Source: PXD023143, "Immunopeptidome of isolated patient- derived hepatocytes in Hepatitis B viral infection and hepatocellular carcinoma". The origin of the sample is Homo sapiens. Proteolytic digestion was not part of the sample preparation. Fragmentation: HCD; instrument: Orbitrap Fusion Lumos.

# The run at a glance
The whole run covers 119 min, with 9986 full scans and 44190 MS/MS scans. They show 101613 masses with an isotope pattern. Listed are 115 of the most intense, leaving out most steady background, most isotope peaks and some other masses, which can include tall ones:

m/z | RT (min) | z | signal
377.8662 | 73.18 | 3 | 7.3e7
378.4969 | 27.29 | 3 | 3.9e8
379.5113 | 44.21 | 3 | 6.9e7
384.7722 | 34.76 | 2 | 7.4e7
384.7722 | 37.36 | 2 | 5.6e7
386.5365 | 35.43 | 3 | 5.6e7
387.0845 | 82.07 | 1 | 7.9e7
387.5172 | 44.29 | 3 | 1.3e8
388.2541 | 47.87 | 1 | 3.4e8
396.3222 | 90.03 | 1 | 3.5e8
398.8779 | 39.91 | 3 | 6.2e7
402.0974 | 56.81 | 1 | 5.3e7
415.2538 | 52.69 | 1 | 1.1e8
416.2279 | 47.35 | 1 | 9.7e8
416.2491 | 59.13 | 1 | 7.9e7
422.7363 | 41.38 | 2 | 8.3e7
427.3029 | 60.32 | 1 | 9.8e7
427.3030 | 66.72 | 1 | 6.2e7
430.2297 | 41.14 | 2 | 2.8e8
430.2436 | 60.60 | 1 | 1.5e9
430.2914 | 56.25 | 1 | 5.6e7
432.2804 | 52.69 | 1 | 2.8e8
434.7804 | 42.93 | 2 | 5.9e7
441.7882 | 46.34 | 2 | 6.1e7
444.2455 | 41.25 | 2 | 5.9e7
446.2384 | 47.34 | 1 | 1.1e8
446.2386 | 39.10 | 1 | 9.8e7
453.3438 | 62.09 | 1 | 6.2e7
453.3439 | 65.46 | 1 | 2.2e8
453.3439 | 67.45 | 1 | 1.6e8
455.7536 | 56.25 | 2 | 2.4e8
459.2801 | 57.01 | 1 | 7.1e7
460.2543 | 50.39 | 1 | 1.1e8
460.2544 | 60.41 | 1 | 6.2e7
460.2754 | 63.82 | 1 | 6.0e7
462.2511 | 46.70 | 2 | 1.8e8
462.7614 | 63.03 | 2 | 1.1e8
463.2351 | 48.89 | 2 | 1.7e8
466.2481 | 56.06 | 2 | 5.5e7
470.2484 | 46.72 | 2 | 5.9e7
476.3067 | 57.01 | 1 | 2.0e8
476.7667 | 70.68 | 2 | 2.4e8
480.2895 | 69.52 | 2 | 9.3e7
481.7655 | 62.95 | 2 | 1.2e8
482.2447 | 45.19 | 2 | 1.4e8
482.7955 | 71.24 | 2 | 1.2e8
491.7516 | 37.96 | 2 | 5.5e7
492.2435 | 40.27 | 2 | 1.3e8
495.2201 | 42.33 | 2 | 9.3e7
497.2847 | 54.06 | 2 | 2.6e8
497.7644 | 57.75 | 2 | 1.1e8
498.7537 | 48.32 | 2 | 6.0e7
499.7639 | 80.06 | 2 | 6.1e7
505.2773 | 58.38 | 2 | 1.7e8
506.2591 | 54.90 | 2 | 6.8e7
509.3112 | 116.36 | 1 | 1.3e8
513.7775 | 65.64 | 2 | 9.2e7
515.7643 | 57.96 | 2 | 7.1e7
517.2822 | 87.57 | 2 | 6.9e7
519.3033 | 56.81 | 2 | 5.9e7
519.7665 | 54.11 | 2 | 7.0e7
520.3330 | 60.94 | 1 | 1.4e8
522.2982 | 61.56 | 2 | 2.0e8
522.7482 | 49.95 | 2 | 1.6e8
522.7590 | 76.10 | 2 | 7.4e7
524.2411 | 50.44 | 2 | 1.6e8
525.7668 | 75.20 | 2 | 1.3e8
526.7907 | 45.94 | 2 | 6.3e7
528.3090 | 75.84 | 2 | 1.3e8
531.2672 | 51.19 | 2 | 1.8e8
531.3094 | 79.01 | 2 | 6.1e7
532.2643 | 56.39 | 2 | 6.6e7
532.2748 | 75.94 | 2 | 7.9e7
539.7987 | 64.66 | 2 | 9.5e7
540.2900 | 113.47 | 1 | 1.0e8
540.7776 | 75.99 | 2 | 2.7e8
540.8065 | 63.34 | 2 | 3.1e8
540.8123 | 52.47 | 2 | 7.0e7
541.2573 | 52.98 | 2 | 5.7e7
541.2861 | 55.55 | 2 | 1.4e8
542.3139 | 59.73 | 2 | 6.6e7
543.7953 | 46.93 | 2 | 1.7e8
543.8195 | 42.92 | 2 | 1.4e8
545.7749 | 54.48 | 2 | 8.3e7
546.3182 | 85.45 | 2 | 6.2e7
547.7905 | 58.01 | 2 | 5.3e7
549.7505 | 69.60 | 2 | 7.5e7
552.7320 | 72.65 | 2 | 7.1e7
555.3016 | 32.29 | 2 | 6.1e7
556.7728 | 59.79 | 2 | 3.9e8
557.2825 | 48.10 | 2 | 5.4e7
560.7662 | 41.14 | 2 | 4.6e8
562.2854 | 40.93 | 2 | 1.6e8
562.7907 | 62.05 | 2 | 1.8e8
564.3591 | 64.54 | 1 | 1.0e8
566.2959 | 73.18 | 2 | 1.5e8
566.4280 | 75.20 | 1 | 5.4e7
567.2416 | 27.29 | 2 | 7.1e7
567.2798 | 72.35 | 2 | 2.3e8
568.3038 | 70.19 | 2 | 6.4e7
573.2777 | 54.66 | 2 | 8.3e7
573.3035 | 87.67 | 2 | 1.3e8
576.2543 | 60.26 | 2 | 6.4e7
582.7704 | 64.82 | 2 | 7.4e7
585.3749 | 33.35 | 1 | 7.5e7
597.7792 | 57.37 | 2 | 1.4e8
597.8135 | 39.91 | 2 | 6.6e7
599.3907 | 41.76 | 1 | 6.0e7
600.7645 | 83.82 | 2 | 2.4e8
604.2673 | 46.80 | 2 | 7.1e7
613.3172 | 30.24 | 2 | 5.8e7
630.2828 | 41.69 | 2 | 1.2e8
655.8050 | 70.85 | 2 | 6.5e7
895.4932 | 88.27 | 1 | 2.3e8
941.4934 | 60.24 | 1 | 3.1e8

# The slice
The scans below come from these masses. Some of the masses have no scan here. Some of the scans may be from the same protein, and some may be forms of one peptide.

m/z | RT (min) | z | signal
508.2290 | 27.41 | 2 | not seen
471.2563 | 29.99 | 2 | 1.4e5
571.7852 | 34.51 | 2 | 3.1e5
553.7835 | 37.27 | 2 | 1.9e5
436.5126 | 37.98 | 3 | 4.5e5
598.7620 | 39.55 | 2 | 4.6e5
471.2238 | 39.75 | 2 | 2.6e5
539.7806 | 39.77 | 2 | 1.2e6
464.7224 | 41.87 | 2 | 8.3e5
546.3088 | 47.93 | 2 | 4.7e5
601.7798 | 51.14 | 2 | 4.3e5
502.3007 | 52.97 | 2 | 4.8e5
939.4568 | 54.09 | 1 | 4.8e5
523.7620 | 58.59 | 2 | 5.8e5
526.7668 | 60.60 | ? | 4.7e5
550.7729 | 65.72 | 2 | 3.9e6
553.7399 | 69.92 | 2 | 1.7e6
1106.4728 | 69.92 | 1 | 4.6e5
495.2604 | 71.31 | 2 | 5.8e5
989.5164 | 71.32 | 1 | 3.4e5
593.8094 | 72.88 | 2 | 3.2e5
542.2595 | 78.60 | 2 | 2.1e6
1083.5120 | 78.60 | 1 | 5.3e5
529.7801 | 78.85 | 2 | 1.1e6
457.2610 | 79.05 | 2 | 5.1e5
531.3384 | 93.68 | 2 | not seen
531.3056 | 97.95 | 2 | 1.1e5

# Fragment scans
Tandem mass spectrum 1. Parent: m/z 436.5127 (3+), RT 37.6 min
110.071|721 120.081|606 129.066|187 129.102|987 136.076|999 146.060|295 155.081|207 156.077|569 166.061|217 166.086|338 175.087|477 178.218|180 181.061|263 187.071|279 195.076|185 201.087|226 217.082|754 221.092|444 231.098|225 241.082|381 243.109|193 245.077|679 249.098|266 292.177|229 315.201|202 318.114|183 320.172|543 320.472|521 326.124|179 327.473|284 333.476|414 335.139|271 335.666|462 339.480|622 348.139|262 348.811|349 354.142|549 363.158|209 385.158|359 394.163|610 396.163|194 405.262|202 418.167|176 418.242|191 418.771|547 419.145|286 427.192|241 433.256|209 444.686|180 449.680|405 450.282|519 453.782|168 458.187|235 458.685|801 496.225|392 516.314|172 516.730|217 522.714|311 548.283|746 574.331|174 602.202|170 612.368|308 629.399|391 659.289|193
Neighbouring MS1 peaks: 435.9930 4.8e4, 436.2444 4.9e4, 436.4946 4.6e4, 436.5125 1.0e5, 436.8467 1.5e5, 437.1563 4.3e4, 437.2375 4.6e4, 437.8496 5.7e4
Suggested sequence: no peptide assigned

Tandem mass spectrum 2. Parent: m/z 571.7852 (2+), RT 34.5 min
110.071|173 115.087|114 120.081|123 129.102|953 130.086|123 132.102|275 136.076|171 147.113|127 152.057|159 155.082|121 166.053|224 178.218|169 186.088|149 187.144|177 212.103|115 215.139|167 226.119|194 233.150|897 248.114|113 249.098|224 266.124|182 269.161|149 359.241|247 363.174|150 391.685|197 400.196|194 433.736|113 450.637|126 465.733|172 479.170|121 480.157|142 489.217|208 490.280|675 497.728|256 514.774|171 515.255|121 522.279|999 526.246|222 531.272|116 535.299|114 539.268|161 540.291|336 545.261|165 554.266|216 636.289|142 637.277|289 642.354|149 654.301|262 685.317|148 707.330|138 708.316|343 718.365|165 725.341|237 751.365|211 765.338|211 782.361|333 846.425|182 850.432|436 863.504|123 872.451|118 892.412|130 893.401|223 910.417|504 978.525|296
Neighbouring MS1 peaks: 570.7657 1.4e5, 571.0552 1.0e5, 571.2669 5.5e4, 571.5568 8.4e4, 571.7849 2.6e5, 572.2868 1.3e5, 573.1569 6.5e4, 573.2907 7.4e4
Suggested sequence: QHIM[Oxidation]QAGQTL
Certainty: 99%
Source protein: Vascular endothelial growth factor receptor 1 (FLT1, P17948)
Fragment annotation: 132.102 is y1, 233.150 is y2, 266.124 is b2, 526.246 is b4, 654.301 is b5, 725.341 is b6, 363.174 is b6++, 782.361 is b7, 391.685 is b7++, 910.417 is b8, 215.139 is y2-H2O, 248.114 is b2-H2O, 249.098 is b2-NH3, 636.289 is b5-H2O, 637.277 is b5-NH3, 707.330 is b6-H2O, 708.316 is b6-NH3, 718.365 is b7-CH4SO, 765.338 is b7-NH3, 846.425 is b8-CH4SO, 892.412 is b8-H2O, 893.401 is b8-NH3, 497.728 is b9-NH3++, 110.071 is imm H

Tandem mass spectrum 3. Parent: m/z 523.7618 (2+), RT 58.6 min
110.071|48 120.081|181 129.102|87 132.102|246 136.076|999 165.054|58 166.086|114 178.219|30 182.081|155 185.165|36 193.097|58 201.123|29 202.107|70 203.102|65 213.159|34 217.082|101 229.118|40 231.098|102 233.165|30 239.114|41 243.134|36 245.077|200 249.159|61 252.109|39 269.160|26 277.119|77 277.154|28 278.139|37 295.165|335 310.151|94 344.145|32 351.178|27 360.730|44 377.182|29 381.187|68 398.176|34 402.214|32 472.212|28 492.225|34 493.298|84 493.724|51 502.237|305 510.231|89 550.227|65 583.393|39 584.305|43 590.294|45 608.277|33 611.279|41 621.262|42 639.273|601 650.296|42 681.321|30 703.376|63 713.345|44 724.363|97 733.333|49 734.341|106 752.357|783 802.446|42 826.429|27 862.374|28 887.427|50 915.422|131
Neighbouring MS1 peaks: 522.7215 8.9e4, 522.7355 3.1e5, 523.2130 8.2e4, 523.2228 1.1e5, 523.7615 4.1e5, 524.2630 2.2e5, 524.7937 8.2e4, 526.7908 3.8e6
Suggested sequence: THAAEELYL
Certainty: 99%
Source protein: Zinc finger protein 202 (ZNF202, O95125)
Fragment annotation: 132.102 is y1, 295.165 is y2, 239.114 is b2, 310.151 is b3, 381.187 is b4, 510.231 is b5, 639.273 is b6, 752.357 is b7, 915.422 is b8, 277.154 is y2-H2O, 492.225 is b5-H2O, 621.262 is b6-H2O, 734.341 is b7-H2O, 611.279 is a6, 724.363 is a7, 887.427 is a8, 243.134 is internal EL, 110.071 is imm H, 136.076 is imm Y

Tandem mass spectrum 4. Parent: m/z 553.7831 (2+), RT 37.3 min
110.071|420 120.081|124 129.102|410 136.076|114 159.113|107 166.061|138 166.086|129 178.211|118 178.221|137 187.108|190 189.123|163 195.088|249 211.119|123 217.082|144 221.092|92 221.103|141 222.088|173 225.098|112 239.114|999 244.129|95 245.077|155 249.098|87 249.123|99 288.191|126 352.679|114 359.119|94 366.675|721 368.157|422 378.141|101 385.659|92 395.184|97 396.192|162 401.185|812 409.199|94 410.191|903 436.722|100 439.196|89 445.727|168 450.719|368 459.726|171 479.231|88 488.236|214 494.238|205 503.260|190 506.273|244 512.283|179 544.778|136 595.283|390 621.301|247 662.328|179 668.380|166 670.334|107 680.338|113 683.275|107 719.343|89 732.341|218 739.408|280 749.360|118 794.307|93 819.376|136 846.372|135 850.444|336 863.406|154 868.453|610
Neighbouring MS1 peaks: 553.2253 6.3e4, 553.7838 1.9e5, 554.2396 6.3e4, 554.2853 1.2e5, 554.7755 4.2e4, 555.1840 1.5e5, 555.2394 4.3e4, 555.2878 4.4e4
Suggested sequence: THEAGVHSVGL
Certainty: 99%
Source protein: Nuclear pore complex protein Nup88 (NUP88, Q99567)
Fragment annotation: 189.123 is y2, 288.191 is y3, 512.283 is y5, 739.408 is y8, 868.453 is y9, 503.260 is y10++, 239.114 is b2, 368.157 is b3, 439.196 is b4, 595.283 is b6, 732.341 is b7, 366.675 is b7++, 819.376 is b8, 410.191 is b8++, 459.726 is b9++, 488.236 is b10++, 850.444 is y9-H2O, 221.103 is b2-H2O, 401.185 is b8-H2O++, 450.719 is b9-H2O++, 479.231 is b10-H2O++, 211.119 is a2, 544.778 is p-H2O++, 159.113 is internal SV-CO, 187.108 is internal SV, 225.098 is internal HS, 244.129 is internal SVG, 110.071 is imm H

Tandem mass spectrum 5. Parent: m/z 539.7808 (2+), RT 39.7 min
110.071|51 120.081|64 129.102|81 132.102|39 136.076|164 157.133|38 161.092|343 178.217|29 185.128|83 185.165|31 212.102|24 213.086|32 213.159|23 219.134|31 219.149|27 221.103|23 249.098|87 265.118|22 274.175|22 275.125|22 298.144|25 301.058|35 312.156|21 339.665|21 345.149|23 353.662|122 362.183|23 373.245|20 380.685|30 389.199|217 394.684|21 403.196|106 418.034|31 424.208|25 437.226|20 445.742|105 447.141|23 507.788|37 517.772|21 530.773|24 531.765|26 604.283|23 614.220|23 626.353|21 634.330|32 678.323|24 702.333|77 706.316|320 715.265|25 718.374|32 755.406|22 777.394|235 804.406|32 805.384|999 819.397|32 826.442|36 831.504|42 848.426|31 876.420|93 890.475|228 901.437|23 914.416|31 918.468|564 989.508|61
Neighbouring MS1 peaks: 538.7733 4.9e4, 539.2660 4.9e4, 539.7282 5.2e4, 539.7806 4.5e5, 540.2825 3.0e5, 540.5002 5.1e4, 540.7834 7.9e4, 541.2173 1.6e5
Suggested sequence: YEREQVIAA
Certainty: 99%
Source protein: UV excision repair protein RAD23 homolog B (RAD23B, P54727)
Fragment annotation: 161.092 is y2, 274.175 is y3, 373.245 is y4, 706.316 is b5, 353.662 is b5++, 805.384 is b6, 403.196 is b6++, 918.468 is b7, 989.508 is b8, 345.149 is b5-NH3++, 394.684 is b6-NH3++, 901.437 is b7-NH3, 265.118 is a2, 678.323 is a5, 777.394 is a6, 890.475 is a7, 530.773 is p-H2O++, 157.133 is internal IA-CO, 185.128 is internal IA, 185.165 is internal VI-CO, 213.159 is internal VI, 136.076 is imm Y

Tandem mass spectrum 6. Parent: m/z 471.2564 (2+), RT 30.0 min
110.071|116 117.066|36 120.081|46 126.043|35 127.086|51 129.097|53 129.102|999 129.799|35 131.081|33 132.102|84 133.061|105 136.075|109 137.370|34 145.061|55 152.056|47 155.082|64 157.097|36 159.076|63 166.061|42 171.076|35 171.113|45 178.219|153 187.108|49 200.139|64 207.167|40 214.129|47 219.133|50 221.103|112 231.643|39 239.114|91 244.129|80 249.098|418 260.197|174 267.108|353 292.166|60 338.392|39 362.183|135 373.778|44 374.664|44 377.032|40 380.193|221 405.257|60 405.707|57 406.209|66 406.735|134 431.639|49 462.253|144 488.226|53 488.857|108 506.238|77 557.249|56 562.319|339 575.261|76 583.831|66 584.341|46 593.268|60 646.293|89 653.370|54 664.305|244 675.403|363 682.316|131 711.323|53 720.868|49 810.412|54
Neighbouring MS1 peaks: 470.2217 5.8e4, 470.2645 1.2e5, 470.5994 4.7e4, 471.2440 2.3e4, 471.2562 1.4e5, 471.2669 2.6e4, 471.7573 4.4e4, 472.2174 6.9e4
Suggested sequence: EHLGSSAKI
Certainty: 99%
Source protein: Ubiquitin carboxyl-terminal hydrolase 22 (USP22, Q9UPT9) (or a close relative)
Fragment annotation: 132.102 is y1, 260.197 is y2, 562.319 is y6, 675.403 is y7, 406.735 is y8++, 267.108 is b2, 380.193 is b3, 682.316 is b7, 810.412 is b8, 405.707 is b8++, 249.098 is b2-H2O, 362.183 is b3-H2O, 506.238 is b5-H2O, 593.268 is b6-H2O, 664.305 is b7-H2O, 239.114 is a2, 462.253 is p-H2O++, 117.066 is internal GS-CO, 131.081 is internal SA-CO, 145.061 is internal GS, 159.076 is internal SA, 171.113 is internal LG, 200.139 is internal AK, 110.071 is imm H

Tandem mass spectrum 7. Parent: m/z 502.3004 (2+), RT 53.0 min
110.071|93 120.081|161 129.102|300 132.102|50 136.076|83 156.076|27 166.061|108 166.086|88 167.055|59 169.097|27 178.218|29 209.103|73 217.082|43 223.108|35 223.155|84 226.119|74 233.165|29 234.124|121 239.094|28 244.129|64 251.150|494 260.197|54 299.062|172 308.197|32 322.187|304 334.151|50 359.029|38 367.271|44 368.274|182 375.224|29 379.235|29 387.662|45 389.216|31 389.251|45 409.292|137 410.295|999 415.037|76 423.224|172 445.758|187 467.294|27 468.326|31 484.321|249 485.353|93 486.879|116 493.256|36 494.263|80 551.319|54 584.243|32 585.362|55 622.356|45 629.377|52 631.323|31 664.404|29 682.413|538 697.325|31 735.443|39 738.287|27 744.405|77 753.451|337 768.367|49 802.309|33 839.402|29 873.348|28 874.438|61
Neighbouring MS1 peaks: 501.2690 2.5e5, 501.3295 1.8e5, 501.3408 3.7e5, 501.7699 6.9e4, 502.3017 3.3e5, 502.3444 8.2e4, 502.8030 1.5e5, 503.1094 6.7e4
Suggested sequence: LHAPPLDKL
Certainty: 99%
Source protein: Tensin-2 (TNS2, Q63HR2)
Fragment annotation: 132.102 is y1, 260.197 is y2, 375.224 is y3, 585.362 is y5, 682.413 is y6, 753.451 is y7, 445.758 is y8++, 251.150 is b2, 322.187 is b3, 629.377 is b6, 744.405 is b7, 664.404 is y6-H2O, 735.443 is y7-H2O, 223.155 is a2, 308.197 is internal PPL, 379.235 is internal APPL, 423.224 is internal PPLD, 551.319 is internal PPLDK, 110.071 is imm H

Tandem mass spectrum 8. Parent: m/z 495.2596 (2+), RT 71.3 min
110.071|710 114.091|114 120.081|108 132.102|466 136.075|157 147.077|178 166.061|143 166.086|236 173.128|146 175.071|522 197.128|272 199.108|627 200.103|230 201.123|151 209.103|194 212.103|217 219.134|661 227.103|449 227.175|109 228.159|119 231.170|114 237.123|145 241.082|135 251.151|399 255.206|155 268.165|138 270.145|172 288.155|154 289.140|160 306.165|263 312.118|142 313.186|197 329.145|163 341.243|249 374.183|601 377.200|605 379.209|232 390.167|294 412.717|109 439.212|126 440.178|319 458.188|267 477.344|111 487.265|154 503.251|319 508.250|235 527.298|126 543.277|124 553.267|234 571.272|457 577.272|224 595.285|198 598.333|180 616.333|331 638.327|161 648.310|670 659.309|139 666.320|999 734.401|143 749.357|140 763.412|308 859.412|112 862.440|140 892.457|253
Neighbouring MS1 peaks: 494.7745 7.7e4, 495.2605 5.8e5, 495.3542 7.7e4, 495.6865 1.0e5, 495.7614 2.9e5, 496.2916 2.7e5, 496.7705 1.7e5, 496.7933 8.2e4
Suggested sequence: PEYLIHAF
Certainty: 99%
Source protein: Protein cornichon homolog 1 (CNIH1, O95406)
Fragment annotation: 166.086 is y1, 237.123 is y2, 374.183 is y3, 487.265 is y4, 763.412 is y6, 892.457 is y7, 227.103 is b2, 390.167 is b3, 503.251 is b4, 616.333 is b5, 377.200 is b6++, 412.717 is b7++, 199.108 is a2, 527.298 is internal YLIH, 110.071 is imm H, 120.081 is imm F, 136.075 is imm Y

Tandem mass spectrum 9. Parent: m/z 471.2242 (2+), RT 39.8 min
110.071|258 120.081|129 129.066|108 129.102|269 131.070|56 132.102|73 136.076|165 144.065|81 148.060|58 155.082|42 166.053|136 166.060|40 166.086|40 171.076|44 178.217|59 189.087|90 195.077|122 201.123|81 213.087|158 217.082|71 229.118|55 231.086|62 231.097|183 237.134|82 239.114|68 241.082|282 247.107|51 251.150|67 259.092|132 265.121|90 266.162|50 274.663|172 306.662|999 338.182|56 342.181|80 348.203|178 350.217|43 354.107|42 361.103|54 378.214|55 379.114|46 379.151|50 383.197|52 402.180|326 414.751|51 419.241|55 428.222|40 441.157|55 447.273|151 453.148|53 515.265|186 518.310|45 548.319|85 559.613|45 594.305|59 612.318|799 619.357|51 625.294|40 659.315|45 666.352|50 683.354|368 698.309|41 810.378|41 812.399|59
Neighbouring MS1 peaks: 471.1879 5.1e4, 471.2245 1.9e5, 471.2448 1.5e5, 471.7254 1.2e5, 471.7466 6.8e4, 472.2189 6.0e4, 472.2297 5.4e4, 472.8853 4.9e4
Suggested sequence: EEAPLHVM[Oxidation]
Certainty: 99%
Source protein: Serine palmitoyltransferase 3 (SPTLC3, Q9NUV7)
Fragment annotation: 166.053 is y1, 265.121 is y2, 402.180 is y3, 515.265 is y4, 612.318 is y5, 306.662 is y5++, 683.354 is y6, 342.181 is y6++, 812.399 is y7, 259.092 is b2, 201.123 is y2-CH4SO, 338.182 is y3-CH4SO, 548.319 is y5-CH4SO, 274.663 is y5-CH4SO++, 619.357 is y6-CH4SO, 241.082 is b2-H2O, 659.315 is b6-H2O, 231.097 is a2, 237.134 is internal HV, 251.150 is internal LH, 348.203 is internal PLH, 350.217 is internal LHV, 419.241 is internal APLH, 447.273 is internal PLHV, 110.071 is imm H

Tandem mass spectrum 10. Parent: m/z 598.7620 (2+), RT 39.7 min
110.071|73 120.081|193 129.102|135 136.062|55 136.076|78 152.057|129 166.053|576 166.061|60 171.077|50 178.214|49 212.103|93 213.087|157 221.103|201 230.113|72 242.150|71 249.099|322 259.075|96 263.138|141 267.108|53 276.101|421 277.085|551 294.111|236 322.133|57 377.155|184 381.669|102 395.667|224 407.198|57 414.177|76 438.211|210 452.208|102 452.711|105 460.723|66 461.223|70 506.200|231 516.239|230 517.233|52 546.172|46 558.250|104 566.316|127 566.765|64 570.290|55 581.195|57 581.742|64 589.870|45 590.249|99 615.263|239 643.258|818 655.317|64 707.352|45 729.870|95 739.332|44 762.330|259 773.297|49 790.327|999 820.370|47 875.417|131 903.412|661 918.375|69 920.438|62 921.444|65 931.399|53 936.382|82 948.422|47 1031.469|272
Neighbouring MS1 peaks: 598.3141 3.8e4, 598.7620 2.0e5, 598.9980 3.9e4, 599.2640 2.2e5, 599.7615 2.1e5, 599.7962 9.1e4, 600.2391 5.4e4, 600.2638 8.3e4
Suggested sequence: [Gln->pyro-Glu]-QHQEHFIQM[Oxidation]
Certainty: 99%
Source protein: UV excision repair protein RAD23 homolog B (RAD23B, P54727)
Fragment annotation: 166.053 is y1, 294.111 is y2, 407.198 is y3, 820.370 is y6, 948.422 is y7, 249.099 is b2, 377.155 is b3, 506.200 is b4, 643.258 is b5, 322.133 is b5++, 790.327 is b6, 395.667 is b6++, 903.412 is b7, 452.208 is b7++, 1031.469 is b8, 516.239 is b8++, 230.113 is y2-CH4SO, 276.101 is y2-H2O, 277.085 is y2-NH3, 931.399 is y7-NH3, 773.297 is b6-NH3, 221.103 is a2, 615.263 is a5, 762.330 is a6, 875.417 is a7, 566.765 is p-CH4SO++, 590.249 is p-NH3++, 242.150 is internal IQ, 267.108 is internal EH, 414.177 is internal EHF, 110.071 is imm H, 120.081 is imm F, 452.711 is b7++ iso1

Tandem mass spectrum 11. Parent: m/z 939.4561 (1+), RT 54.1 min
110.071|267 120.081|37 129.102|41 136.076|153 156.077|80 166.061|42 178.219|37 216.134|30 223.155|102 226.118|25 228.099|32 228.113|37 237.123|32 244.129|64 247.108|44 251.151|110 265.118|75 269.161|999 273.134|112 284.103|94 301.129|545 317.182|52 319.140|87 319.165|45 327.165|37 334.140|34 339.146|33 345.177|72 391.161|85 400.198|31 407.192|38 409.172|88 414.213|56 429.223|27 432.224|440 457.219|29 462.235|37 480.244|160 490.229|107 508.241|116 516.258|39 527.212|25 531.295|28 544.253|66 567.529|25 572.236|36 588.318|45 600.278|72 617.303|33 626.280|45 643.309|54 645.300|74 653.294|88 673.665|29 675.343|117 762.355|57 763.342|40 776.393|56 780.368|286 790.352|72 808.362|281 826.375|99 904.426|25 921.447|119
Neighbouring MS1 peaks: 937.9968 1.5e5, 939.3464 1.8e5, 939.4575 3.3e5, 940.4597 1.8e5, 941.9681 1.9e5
Suggested sequence: YTSGVYHI
Certainty: 99%
Source protein: Tensin-2 (TNS2, Q63HR2)
Fragment annotation: 269.161 is y2, 432.224 is y3, 531.295 is y4, 588.318 is y5, 675.343 is y6, 776.393 is y7, 265.118 is b2, 409.172 is b4, 508.241 is b5, 808.362 is b7, 251.151 is y2-H2O, 414.213 is y3-H2O, 391.161 is b4-H2O, 490.229 is b5-H2O, 653.294 is b6-H2O, 790.352 is b7-H2O, 237.123 is a2, 480.244 is a5, 780.368 is a7, 921.447 is p-H2O, 226.118 is internal SGV-H2O, 244.129 is internal SGV, 273.134 is internal YH-CO, 301.129 is internal YH, 345.177 is internal TSGV, 400.198 is internal VYH, 407.192 is internal SGVY, 457.219 is internal GVYH, 110.071 is imm H, 136.076 is imm Y

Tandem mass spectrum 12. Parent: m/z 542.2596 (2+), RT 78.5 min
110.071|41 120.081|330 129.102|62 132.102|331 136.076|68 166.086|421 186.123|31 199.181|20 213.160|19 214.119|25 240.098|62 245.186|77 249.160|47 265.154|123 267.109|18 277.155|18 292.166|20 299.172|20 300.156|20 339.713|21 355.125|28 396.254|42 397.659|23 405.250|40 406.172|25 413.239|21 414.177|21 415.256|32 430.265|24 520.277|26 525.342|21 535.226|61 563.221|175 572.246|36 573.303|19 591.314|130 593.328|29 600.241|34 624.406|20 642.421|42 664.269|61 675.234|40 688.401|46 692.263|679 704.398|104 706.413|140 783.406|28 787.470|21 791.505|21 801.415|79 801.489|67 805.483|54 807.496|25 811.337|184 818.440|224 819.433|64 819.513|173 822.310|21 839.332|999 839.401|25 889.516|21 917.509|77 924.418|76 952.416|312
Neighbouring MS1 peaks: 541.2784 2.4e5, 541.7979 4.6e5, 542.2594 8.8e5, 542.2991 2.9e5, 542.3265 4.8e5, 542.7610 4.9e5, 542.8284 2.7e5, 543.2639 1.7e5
Suggested sequence: [Gln->pyro-Glu]-QQDAHEFLI
Certainty: 99%
Source protein: Ubiquitin carboxyl-terminal hydrolase 22 (USP22, Q9UPT9) (or a close relative)
Fragment annotation: 132.102 is y1, 245.186 is y2, 240.098 is b2, 355.125 is b3, 563.221 is b5, 692.263 is b6, 839.332 is b7, 952.416 is b8, 675.234 is b6-NH3, 822.310 is b7-NH3, 535.226 is a5, 664.269 is a6, 811.337 is a7, 924.418 is a8, 267.109 is internal HE, 414.177 is internal HEF, 110.071 is imm H, 120.081 is imm F

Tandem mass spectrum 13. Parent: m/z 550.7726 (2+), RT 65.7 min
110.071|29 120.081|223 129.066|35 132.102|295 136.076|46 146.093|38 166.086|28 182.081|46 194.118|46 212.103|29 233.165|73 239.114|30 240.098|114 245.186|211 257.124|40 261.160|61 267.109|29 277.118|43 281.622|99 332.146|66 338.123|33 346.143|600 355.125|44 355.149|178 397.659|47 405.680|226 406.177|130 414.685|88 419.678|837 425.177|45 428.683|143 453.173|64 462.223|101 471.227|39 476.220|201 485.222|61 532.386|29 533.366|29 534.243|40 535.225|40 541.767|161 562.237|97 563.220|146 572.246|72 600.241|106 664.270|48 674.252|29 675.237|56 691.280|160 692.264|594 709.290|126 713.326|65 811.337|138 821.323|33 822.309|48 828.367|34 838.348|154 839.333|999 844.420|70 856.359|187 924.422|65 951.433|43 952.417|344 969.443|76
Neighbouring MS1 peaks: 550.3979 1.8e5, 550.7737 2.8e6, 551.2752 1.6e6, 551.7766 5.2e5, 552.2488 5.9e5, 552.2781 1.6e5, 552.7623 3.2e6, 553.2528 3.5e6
Compared with scan 12, the neutral mass is about 17.03 Da heavier. The peaks in common include that scan's y1 and y2. Moved by the same mass: scan 12's b2 to 257.124, b6 to 709.290, b7 to 856.359, b8 to 969.443.
Suggested sequence: QQDAHEFLI
Certainty: 99%
Source protein: Ubiquitin carboxyl-terminal hydrolase 22 (USP22, Q9UPT9) (or a close relative)
Fragment annotation: 132.102 is y1, 245.186 is y2, 844.420 is y7, 257.124 is b2, 709.290 is b6, 355.149 is b6++, 856.359 is b7, 428.683 is b7++, 969.443 is b8, 485.222 is b8++, 239.114 is b2-H2O, 240.098 is b2-NH3, 355.125 is b3-NH3, 425.177 is b4-H2O, 562.237 is b5-H2O, 563.220 is b5-NH3, 281.622 is b5-H2O++, 691.280 is b6-H2O, 692.264 is b6-NH3, 346.143 is b6-H2O++, 838.348 is b7-H2O, 839.333 is b7-NH3, 419.678 is b7-H2O++, 951.433 is b8-H2O, 952.417 is b8-NH3, 476.220 is b8-H2O++, 828.367 is a7, 541.767 is p-H2O++, 233.165 is internal FL-CO, 261.160 is internal FL, 267.109 is internal HE, 277.118 is internal EF, 453.173 is internal DAHE, 110.071 is imm H, 120.081 is imm F

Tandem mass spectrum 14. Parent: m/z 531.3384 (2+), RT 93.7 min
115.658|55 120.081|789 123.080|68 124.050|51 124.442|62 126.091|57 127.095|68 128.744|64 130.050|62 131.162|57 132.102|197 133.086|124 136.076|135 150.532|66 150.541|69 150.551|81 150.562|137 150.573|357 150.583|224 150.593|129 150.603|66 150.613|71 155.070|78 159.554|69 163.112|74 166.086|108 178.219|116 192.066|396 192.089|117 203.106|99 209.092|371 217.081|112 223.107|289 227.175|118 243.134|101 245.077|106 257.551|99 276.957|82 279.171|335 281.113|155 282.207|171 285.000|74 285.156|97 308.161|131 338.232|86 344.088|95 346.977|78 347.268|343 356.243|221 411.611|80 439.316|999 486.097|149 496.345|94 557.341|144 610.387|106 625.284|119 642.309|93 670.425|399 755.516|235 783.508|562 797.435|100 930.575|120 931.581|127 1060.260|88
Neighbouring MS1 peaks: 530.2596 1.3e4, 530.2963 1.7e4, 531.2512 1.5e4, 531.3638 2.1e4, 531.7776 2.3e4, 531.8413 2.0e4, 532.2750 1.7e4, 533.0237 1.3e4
Suggested sequence: no peptide assigned

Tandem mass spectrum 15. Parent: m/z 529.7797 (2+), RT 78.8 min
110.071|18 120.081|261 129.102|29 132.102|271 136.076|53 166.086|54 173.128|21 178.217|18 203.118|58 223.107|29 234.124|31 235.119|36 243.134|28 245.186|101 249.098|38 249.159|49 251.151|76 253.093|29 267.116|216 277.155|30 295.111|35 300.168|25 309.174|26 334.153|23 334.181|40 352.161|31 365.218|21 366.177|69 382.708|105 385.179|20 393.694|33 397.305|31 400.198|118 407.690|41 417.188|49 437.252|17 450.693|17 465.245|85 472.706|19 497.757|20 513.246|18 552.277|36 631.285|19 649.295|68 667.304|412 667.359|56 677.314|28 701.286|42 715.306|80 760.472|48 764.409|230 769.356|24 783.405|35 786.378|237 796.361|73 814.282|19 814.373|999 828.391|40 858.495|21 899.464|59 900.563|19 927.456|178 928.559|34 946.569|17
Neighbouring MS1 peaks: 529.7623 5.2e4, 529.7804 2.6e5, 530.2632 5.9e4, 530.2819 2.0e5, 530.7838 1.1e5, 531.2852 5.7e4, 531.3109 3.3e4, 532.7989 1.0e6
Suggested sequence: LHDVSDFLL
Certainty: 99%
Source protein: Ceramide synthase 5 (CERS5, Q8N5B7)
Fragment annotation: 132.102 is y1, 245.186 is y2, 251.151 is b2, 366.177 is b3, 465.245 is b4, 552.277 is b5, 667.304 is b6, 334.153 is b6++, 814.373 is b7, 407.690 is b7++, 927.456 is b8, 649.295 is b6-H2O, 796.361 is b7-H2O, 437.252 is a4, 786.378 is a7, 899.464 is a8, 253.093 is internal HD, 352.161 is internal HDV, 110.071 is imm H, 120.081 is imm F

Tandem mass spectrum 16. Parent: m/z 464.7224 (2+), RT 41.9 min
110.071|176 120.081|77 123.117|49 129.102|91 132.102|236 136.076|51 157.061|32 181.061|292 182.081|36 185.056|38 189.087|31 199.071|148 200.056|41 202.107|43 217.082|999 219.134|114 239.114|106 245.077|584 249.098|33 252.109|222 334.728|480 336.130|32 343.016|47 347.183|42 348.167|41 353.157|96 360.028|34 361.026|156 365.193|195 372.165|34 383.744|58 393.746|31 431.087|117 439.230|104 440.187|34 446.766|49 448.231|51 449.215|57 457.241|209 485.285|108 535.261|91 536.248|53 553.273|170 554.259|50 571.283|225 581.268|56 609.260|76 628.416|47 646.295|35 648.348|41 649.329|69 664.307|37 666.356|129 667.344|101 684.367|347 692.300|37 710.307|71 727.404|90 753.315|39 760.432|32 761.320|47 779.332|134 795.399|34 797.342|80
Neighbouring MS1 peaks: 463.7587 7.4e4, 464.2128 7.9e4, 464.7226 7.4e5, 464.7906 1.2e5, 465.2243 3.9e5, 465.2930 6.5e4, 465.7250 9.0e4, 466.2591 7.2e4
Suggested sequence: DELNHTSL
Certainty: 99%
Source protein: Serine palmitoyltransferase 3 (SPTLC3, Q9NUV7)
Fragment annotation: 132.102 is y1, 219.134 is y2, 457.241 is y4, 571.283 is y5, 684.367 is y6, 245.077 is b2, 609.260 is b5, 710.307 is b6, 797.342 is b7, 439.230 is y4-H2O, 553.273 is y5-H2O, 554.259 is y5-NH3, 666.356 is y6-H2O, 667.344 is y6-NH3, 795.399 is y7-H2O, 692.300 is b6-H2O, 779.332 is b7-H2O, 217.082 is a2, 581.268 is a5, 189.087 is internal TS, 239.114 is internal HT, 252.109 is internal NH, 353.157 is internal NHT, 365.193 is internal LNH, 440.187 is internal NHTS, 110.071 is imm H

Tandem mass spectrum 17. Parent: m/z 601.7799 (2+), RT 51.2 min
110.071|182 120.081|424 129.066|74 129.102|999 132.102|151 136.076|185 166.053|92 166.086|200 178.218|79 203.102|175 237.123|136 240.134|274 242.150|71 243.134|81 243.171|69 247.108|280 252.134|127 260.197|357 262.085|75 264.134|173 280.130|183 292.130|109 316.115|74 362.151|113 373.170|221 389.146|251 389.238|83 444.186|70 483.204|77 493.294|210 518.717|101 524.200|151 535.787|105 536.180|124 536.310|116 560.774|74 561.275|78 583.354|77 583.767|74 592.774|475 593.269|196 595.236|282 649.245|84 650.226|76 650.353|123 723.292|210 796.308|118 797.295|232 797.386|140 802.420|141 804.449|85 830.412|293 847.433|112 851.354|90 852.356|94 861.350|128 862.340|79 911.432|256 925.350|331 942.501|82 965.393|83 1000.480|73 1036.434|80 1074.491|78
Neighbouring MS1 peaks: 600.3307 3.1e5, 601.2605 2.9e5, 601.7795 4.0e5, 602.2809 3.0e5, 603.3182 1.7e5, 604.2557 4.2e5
Suggested sequence: QYNM[Oxidation]NFEKL
Certainty: 99%
Source protein: Caspase-7 (CASP7, P55210)
Fragment annotation: 132.102 is y1, 260.197 is y2, 389.238 is y3, 536.310 is y4, 650.353 is y5, 797.386 is y6, 911.432 is y7, 1074.491 is y8, 292.130 is b2, 243.171 is y2-NH3, 847.433 is y7-CH4SO, 389.146 is b3-NH3, 536.180 is b4-NH3, 649.245 is b5-H2O, 650.226 is b5-NH3, 796.308 is b6-H2O, 797.295 is b6-NH3, 925.350 is b7-H2O, 264.134 is a2, 592.774 is p-H2O++, 593.269 is p-NH3++, 120.081 is imm F, 136.076 is imm Y

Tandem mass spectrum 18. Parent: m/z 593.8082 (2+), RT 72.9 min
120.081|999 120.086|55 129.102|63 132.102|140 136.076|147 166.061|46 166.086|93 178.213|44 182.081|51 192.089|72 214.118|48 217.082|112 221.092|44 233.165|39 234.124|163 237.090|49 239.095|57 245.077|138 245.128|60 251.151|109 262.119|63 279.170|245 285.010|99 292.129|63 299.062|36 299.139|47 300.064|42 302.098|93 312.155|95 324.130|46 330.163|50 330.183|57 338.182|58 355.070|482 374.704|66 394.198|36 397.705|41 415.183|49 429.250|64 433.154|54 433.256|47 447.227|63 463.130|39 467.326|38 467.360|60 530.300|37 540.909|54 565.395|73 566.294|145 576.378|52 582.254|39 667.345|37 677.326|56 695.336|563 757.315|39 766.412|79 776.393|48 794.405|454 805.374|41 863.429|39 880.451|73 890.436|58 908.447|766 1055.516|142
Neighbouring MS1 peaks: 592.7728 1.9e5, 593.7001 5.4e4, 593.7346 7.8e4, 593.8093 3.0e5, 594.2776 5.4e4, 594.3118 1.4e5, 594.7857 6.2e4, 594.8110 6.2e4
Suggested sequence: IHSLDEVNFI
Certainty: 99%
Source protein: Phosphorylase b kinase regulatory subunit alpha, skeletal muscle isoform (PHKA1, P46020)
Fragment annotation: 132.102 is y1, 279.170 is y2, 251.151 is b2, 338.182 is b3, 566.294 is b5, 695.336 is b6, 794.405 is b7, 397.705 is b7++, 908.447 is b8, 1055.516 is b9, 433.256 is b4-H2O, 677.326 is b6-H2O, 776.393 is b7-H2O, 890.436 is b8-H2O, 667.345 is a6, 766.412 is a7, 880.451 is a8, 214.118 is internal VN, 217.082 is internal DE-CO, 234.124 is internal NF-CO, 245.077 is internal DE, 262.119 is internal NF, 120.081 is imm F

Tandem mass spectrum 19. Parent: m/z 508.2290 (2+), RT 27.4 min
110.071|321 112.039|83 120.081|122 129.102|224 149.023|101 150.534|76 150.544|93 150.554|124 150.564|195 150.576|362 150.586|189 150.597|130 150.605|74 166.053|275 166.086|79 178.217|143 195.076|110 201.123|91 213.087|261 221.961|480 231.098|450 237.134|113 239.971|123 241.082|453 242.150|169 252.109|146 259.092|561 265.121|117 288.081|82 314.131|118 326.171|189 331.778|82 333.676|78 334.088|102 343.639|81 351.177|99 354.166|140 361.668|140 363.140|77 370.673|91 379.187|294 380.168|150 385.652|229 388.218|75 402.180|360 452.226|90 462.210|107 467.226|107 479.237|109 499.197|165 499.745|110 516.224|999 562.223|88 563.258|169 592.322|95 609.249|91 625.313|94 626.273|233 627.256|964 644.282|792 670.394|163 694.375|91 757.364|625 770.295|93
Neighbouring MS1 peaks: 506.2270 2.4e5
Suggested sequence: EEIQNHVM[Oxidation]
Certainty: 99%
Source protein: Proteasome activator complex subunit 4 (PSME4, Q14997)
Fragment annotation: 166.053 is y1, 265.121 is y2, 402.180 is y3, 516.224 is y4, 644.282 is y5, 757.364 is y6, 379.187 is y6++, 259.092 is b2, 201.123 is y2-CH4SO, 452.226 is y4-CH4SO, 499.197 is y4-NH3, 627.256 is y5-NH3, 314.131 is y5-NH3++, 370.673 is y6-NH3++, 241.082 is b2-H2O, 354.166 is b3-H2O, 231.098 is a2, 237.134 is internal HV, 242.150 is internal IQ, 252.109 is internal NH, 351.177 is internal NHV, 380.168 is internal QNH, 479.237 is internal QNHV, 110.071 is imm H

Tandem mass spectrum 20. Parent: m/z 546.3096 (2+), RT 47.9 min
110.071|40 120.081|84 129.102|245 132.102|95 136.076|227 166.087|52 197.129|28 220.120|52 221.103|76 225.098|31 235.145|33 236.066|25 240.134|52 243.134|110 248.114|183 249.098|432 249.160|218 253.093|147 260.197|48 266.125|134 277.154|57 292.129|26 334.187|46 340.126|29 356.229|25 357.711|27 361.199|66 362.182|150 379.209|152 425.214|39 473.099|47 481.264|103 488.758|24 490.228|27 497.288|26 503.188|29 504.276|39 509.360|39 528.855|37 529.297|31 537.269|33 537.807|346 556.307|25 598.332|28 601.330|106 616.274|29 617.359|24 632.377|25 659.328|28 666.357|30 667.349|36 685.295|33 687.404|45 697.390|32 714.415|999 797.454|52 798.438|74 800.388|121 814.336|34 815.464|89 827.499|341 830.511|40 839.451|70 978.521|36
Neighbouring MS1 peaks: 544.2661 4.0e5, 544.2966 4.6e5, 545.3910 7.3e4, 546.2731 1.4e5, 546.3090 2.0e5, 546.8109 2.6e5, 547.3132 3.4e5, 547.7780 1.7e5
Suggested sequence: LYQKVAQEI
Certainty: 99%
Source protein: Engulfment and cell motility protein 1 (ELMO1, Q92556)
Fragment annotation: 132.102 is y1, 687.404 is y6, 815.464 is y7, 978.521 is y8, 277.154 is b2, 632.377 is b5, 243.134 is y2-H2O, 797.454 is y7-H2O, 798.438 is y7-NH3, 249.160 is a2, 136.076 is imm Y
Likely interfering peptide: QHLPLSERI (2+, m/z 546.81): 266.125 is b2, 379.209 is b3, 504.276 is y4, 617.359 is y5, 714.415 is y6, 827.499 is y7

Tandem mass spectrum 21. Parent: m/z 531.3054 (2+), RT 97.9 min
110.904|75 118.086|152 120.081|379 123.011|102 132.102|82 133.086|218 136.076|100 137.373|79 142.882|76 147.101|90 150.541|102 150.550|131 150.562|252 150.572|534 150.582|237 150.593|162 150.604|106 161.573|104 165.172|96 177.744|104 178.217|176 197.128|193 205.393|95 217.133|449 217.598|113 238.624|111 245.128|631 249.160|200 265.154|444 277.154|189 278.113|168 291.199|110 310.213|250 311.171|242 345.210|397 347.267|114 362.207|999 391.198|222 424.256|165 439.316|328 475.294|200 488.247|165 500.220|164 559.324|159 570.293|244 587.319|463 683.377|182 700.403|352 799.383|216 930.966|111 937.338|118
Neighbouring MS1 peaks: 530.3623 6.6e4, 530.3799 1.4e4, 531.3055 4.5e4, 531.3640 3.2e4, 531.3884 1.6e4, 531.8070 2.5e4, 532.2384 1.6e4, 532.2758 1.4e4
Suggested sequence: IYNPVIPFV
Certainty: 99%
Source protein: Galectin-8 (LGALS8, O00214)
Fragment annotation: 118.086 is y1, 265.154 is y2, 362.207 is y3, 475.294 is y4, 277.154 is b2, 391.198 is b3, 488.247 is b4, 587.319 is b5, 700.403 is b6, 570.293 is b5-NH3, 683.377 is b6-NH3, 249.160 is a2, 559.324 is a5, 310.213 is internal PVI, 311.171 is internal NPV, 424.256 is internal NPVI, 120.081 is imm F, 136.076 is imm Y

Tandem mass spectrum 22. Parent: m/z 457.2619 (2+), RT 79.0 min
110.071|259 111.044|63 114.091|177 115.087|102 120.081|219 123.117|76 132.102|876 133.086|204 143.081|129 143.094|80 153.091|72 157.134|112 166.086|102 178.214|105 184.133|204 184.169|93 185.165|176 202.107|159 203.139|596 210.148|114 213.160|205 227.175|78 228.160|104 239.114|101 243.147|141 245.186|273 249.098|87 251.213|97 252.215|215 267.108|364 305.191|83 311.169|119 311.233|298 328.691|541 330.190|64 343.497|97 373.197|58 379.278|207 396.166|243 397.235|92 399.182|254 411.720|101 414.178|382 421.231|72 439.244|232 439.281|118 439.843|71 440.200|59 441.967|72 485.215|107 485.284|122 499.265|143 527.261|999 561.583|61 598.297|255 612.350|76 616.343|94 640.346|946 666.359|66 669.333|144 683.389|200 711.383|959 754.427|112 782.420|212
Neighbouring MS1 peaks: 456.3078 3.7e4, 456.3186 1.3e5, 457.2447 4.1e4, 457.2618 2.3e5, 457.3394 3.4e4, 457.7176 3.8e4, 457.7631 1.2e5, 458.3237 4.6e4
Suggested sequence: HEFLIAAL
Certainty: 99%
Source protein: Ubiquitin carboxyl-terminal hydrolase 22 (USP22, Q9UPT9) (or a close relative)
Fragment annotation: 132.102 is y1, 203.139 is y2, 267.108 is b2, 414.178 is b3, 527.261 is b4, 640.346 is b5, 711.383 is b6, 782.420 is b7, 114.091 is y1-H2O, 249.098 is b2-H2O, 396.166 is b3-H2O, 239.114 is a2, 499.265 is a4, 612.350 is a5, 683.389 is a6, 754.427 is a7, 115.087 is internal AA-CO, 143.081 is internal AA, 227.175 is internal LI, 110.071 is imm H, 120.081 is imm F

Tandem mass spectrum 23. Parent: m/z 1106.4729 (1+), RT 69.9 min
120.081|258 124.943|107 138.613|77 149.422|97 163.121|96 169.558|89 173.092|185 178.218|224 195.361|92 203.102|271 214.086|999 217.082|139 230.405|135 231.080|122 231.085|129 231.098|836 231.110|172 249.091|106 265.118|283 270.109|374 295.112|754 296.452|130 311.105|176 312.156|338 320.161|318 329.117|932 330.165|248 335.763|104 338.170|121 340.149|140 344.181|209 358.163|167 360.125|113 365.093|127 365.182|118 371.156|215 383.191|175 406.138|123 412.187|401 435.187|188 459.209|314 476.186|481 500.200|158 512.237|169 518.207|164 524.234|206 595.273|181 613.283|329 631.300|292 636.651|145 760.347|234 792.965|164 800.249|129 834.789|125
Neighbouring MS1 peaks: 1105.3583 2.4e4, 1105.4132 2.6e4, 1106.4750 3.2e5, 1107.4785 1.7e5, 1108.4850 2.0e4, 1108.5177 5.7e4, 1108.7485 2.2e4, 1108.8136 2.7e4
Suggested sequence: TELDTAFM[Oxidation]Y
Certainty: 99%
Source protein: Aflatoxin B1 aldehyde reductase member 2 (AKR7A2, O43488)
Fragment annotation: 329.117 is y2, 476.186 is y3, 231.098 is b2, 344.181 is b3, 459.209 is b4, 265.118 is y2-CH4SO, 311.105 is y2-H2O, 412.187 is y3-CH4SO, 613.283 is b6-H2O, 760.347 is b7-H2O, 203.102 is a2, 312.156 is internal LDT-H2O, 320.161 is internal TAF, 330.165 is internal LDT, 340.149 is internal ELD-H2O, 358.163 is internal ELD, 435.187 is internal DTAF, 120.081 is imm F

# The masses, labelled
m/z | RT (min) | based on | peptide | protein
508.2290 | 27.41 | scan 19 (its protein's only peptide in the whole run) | EEIQNHVM[Oxidation] | PSME4 (rests on one peptide)
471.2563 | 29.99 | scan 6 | EHLGSSAKI | USP22 (or a close relative)
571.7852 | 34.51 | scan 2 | QHIM[Oxidation]QAGQTL | FLT1
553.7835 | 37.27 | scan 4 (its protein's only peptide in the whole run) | THEAGVHSVGL | NUP88 (rests on one peptide)
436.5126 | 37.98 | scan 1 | no label | -
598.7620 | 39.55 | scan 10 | [Gln->pyro-Glu]-QHQEHFIQM[Oxidation] | RAD23B
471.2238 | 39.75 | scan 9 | EEAPLHVM[Oxidation] | SPTLC3
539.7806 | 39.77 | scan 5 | YEREQVIAA | RAD23B
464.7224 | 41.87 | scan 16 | DELNHTSL | SPTLC3
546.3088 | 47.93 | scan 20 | LYQKVAQEI | ELMO1
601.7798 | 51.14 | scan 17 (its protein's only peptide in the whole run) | QYNM[Oxidation]NFEKL | CASP7 (rests on one peptide)
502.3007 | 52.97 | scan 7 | LHAPPLDKL | TNS2
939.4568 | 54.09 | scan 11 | YTSGVYHI | TNS2
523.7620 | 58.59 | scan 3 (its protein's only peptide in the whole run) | THAAEELYL | ZNF202 (rests on one peptide)
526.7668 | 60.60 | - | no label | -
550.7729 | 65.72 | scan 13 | QQDAHEFLI | USP22 (or a close relative)
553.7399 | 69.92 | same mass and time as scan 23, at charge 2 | TELDTAFM[Oxidation]Y | AKR7A2
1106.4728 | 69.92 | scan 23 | TELDTAFM[Oxidation]Y | AKR7A2
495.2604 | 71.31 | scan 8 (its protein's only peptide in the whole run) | PEYLIHAF | CNIH1 (rests on one peptide)
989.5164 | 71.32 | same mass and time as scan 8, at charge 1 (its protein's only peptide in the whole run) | PEYLIHAF | CNIH1 (rests on one peptide)
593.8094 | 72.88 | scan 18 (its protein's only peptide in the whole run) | IHSLDEVNFI | PHKA1 (rests on one peptide)
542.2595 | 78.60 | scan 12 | [Gln->pyro-Glu]-QQDAHEFLI | USP22 (or a close relative)
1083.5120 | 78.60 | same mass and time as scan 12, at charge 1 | [Gln->pyro-Glu]-QQDAHEFLI | USP22 (or a close relative)
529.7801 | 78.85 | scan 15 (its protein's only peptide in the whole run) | LHDVSDFLL | CERS5 (rests on one peptide)
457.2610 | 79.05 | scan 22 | HEFLIAAL | USP22 (or a close relative)
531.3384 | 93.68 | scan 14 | no label | -
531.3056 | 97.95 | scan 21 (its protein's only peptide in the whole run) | IYNPVIPFV | LGALS8 (rests on one peptide)

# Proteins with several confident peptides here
- Scans 5 and 10: 2 peptides of UV excision repair protein RAD23 homolog B (RAD23B, P54727). These scans cover residues 202-210 and 319-327 of its 409 residues.
- Scans 6, 12, 13 and 22: 3 peptides of Ubiquitin carboxyl-terminal hydrolase 22 (USP22, Q9UPT9). These scans cover residues 260-271 and 373-381 of its 525 residues. Each could also come from a close relative.
- Scans 7 and 11: 2 peptides of Tensin-2 (TNS2, Q63HR2). These scans cover residues 200-208 and 335-342 of its 1409 residues.
- Scans 9 and 16: 2 peptides of Serine palmitoyltransferase 3 (SPTLC3, Q9NUV7). These scans cover residues 56-63 and 251-258 of its 552 residues.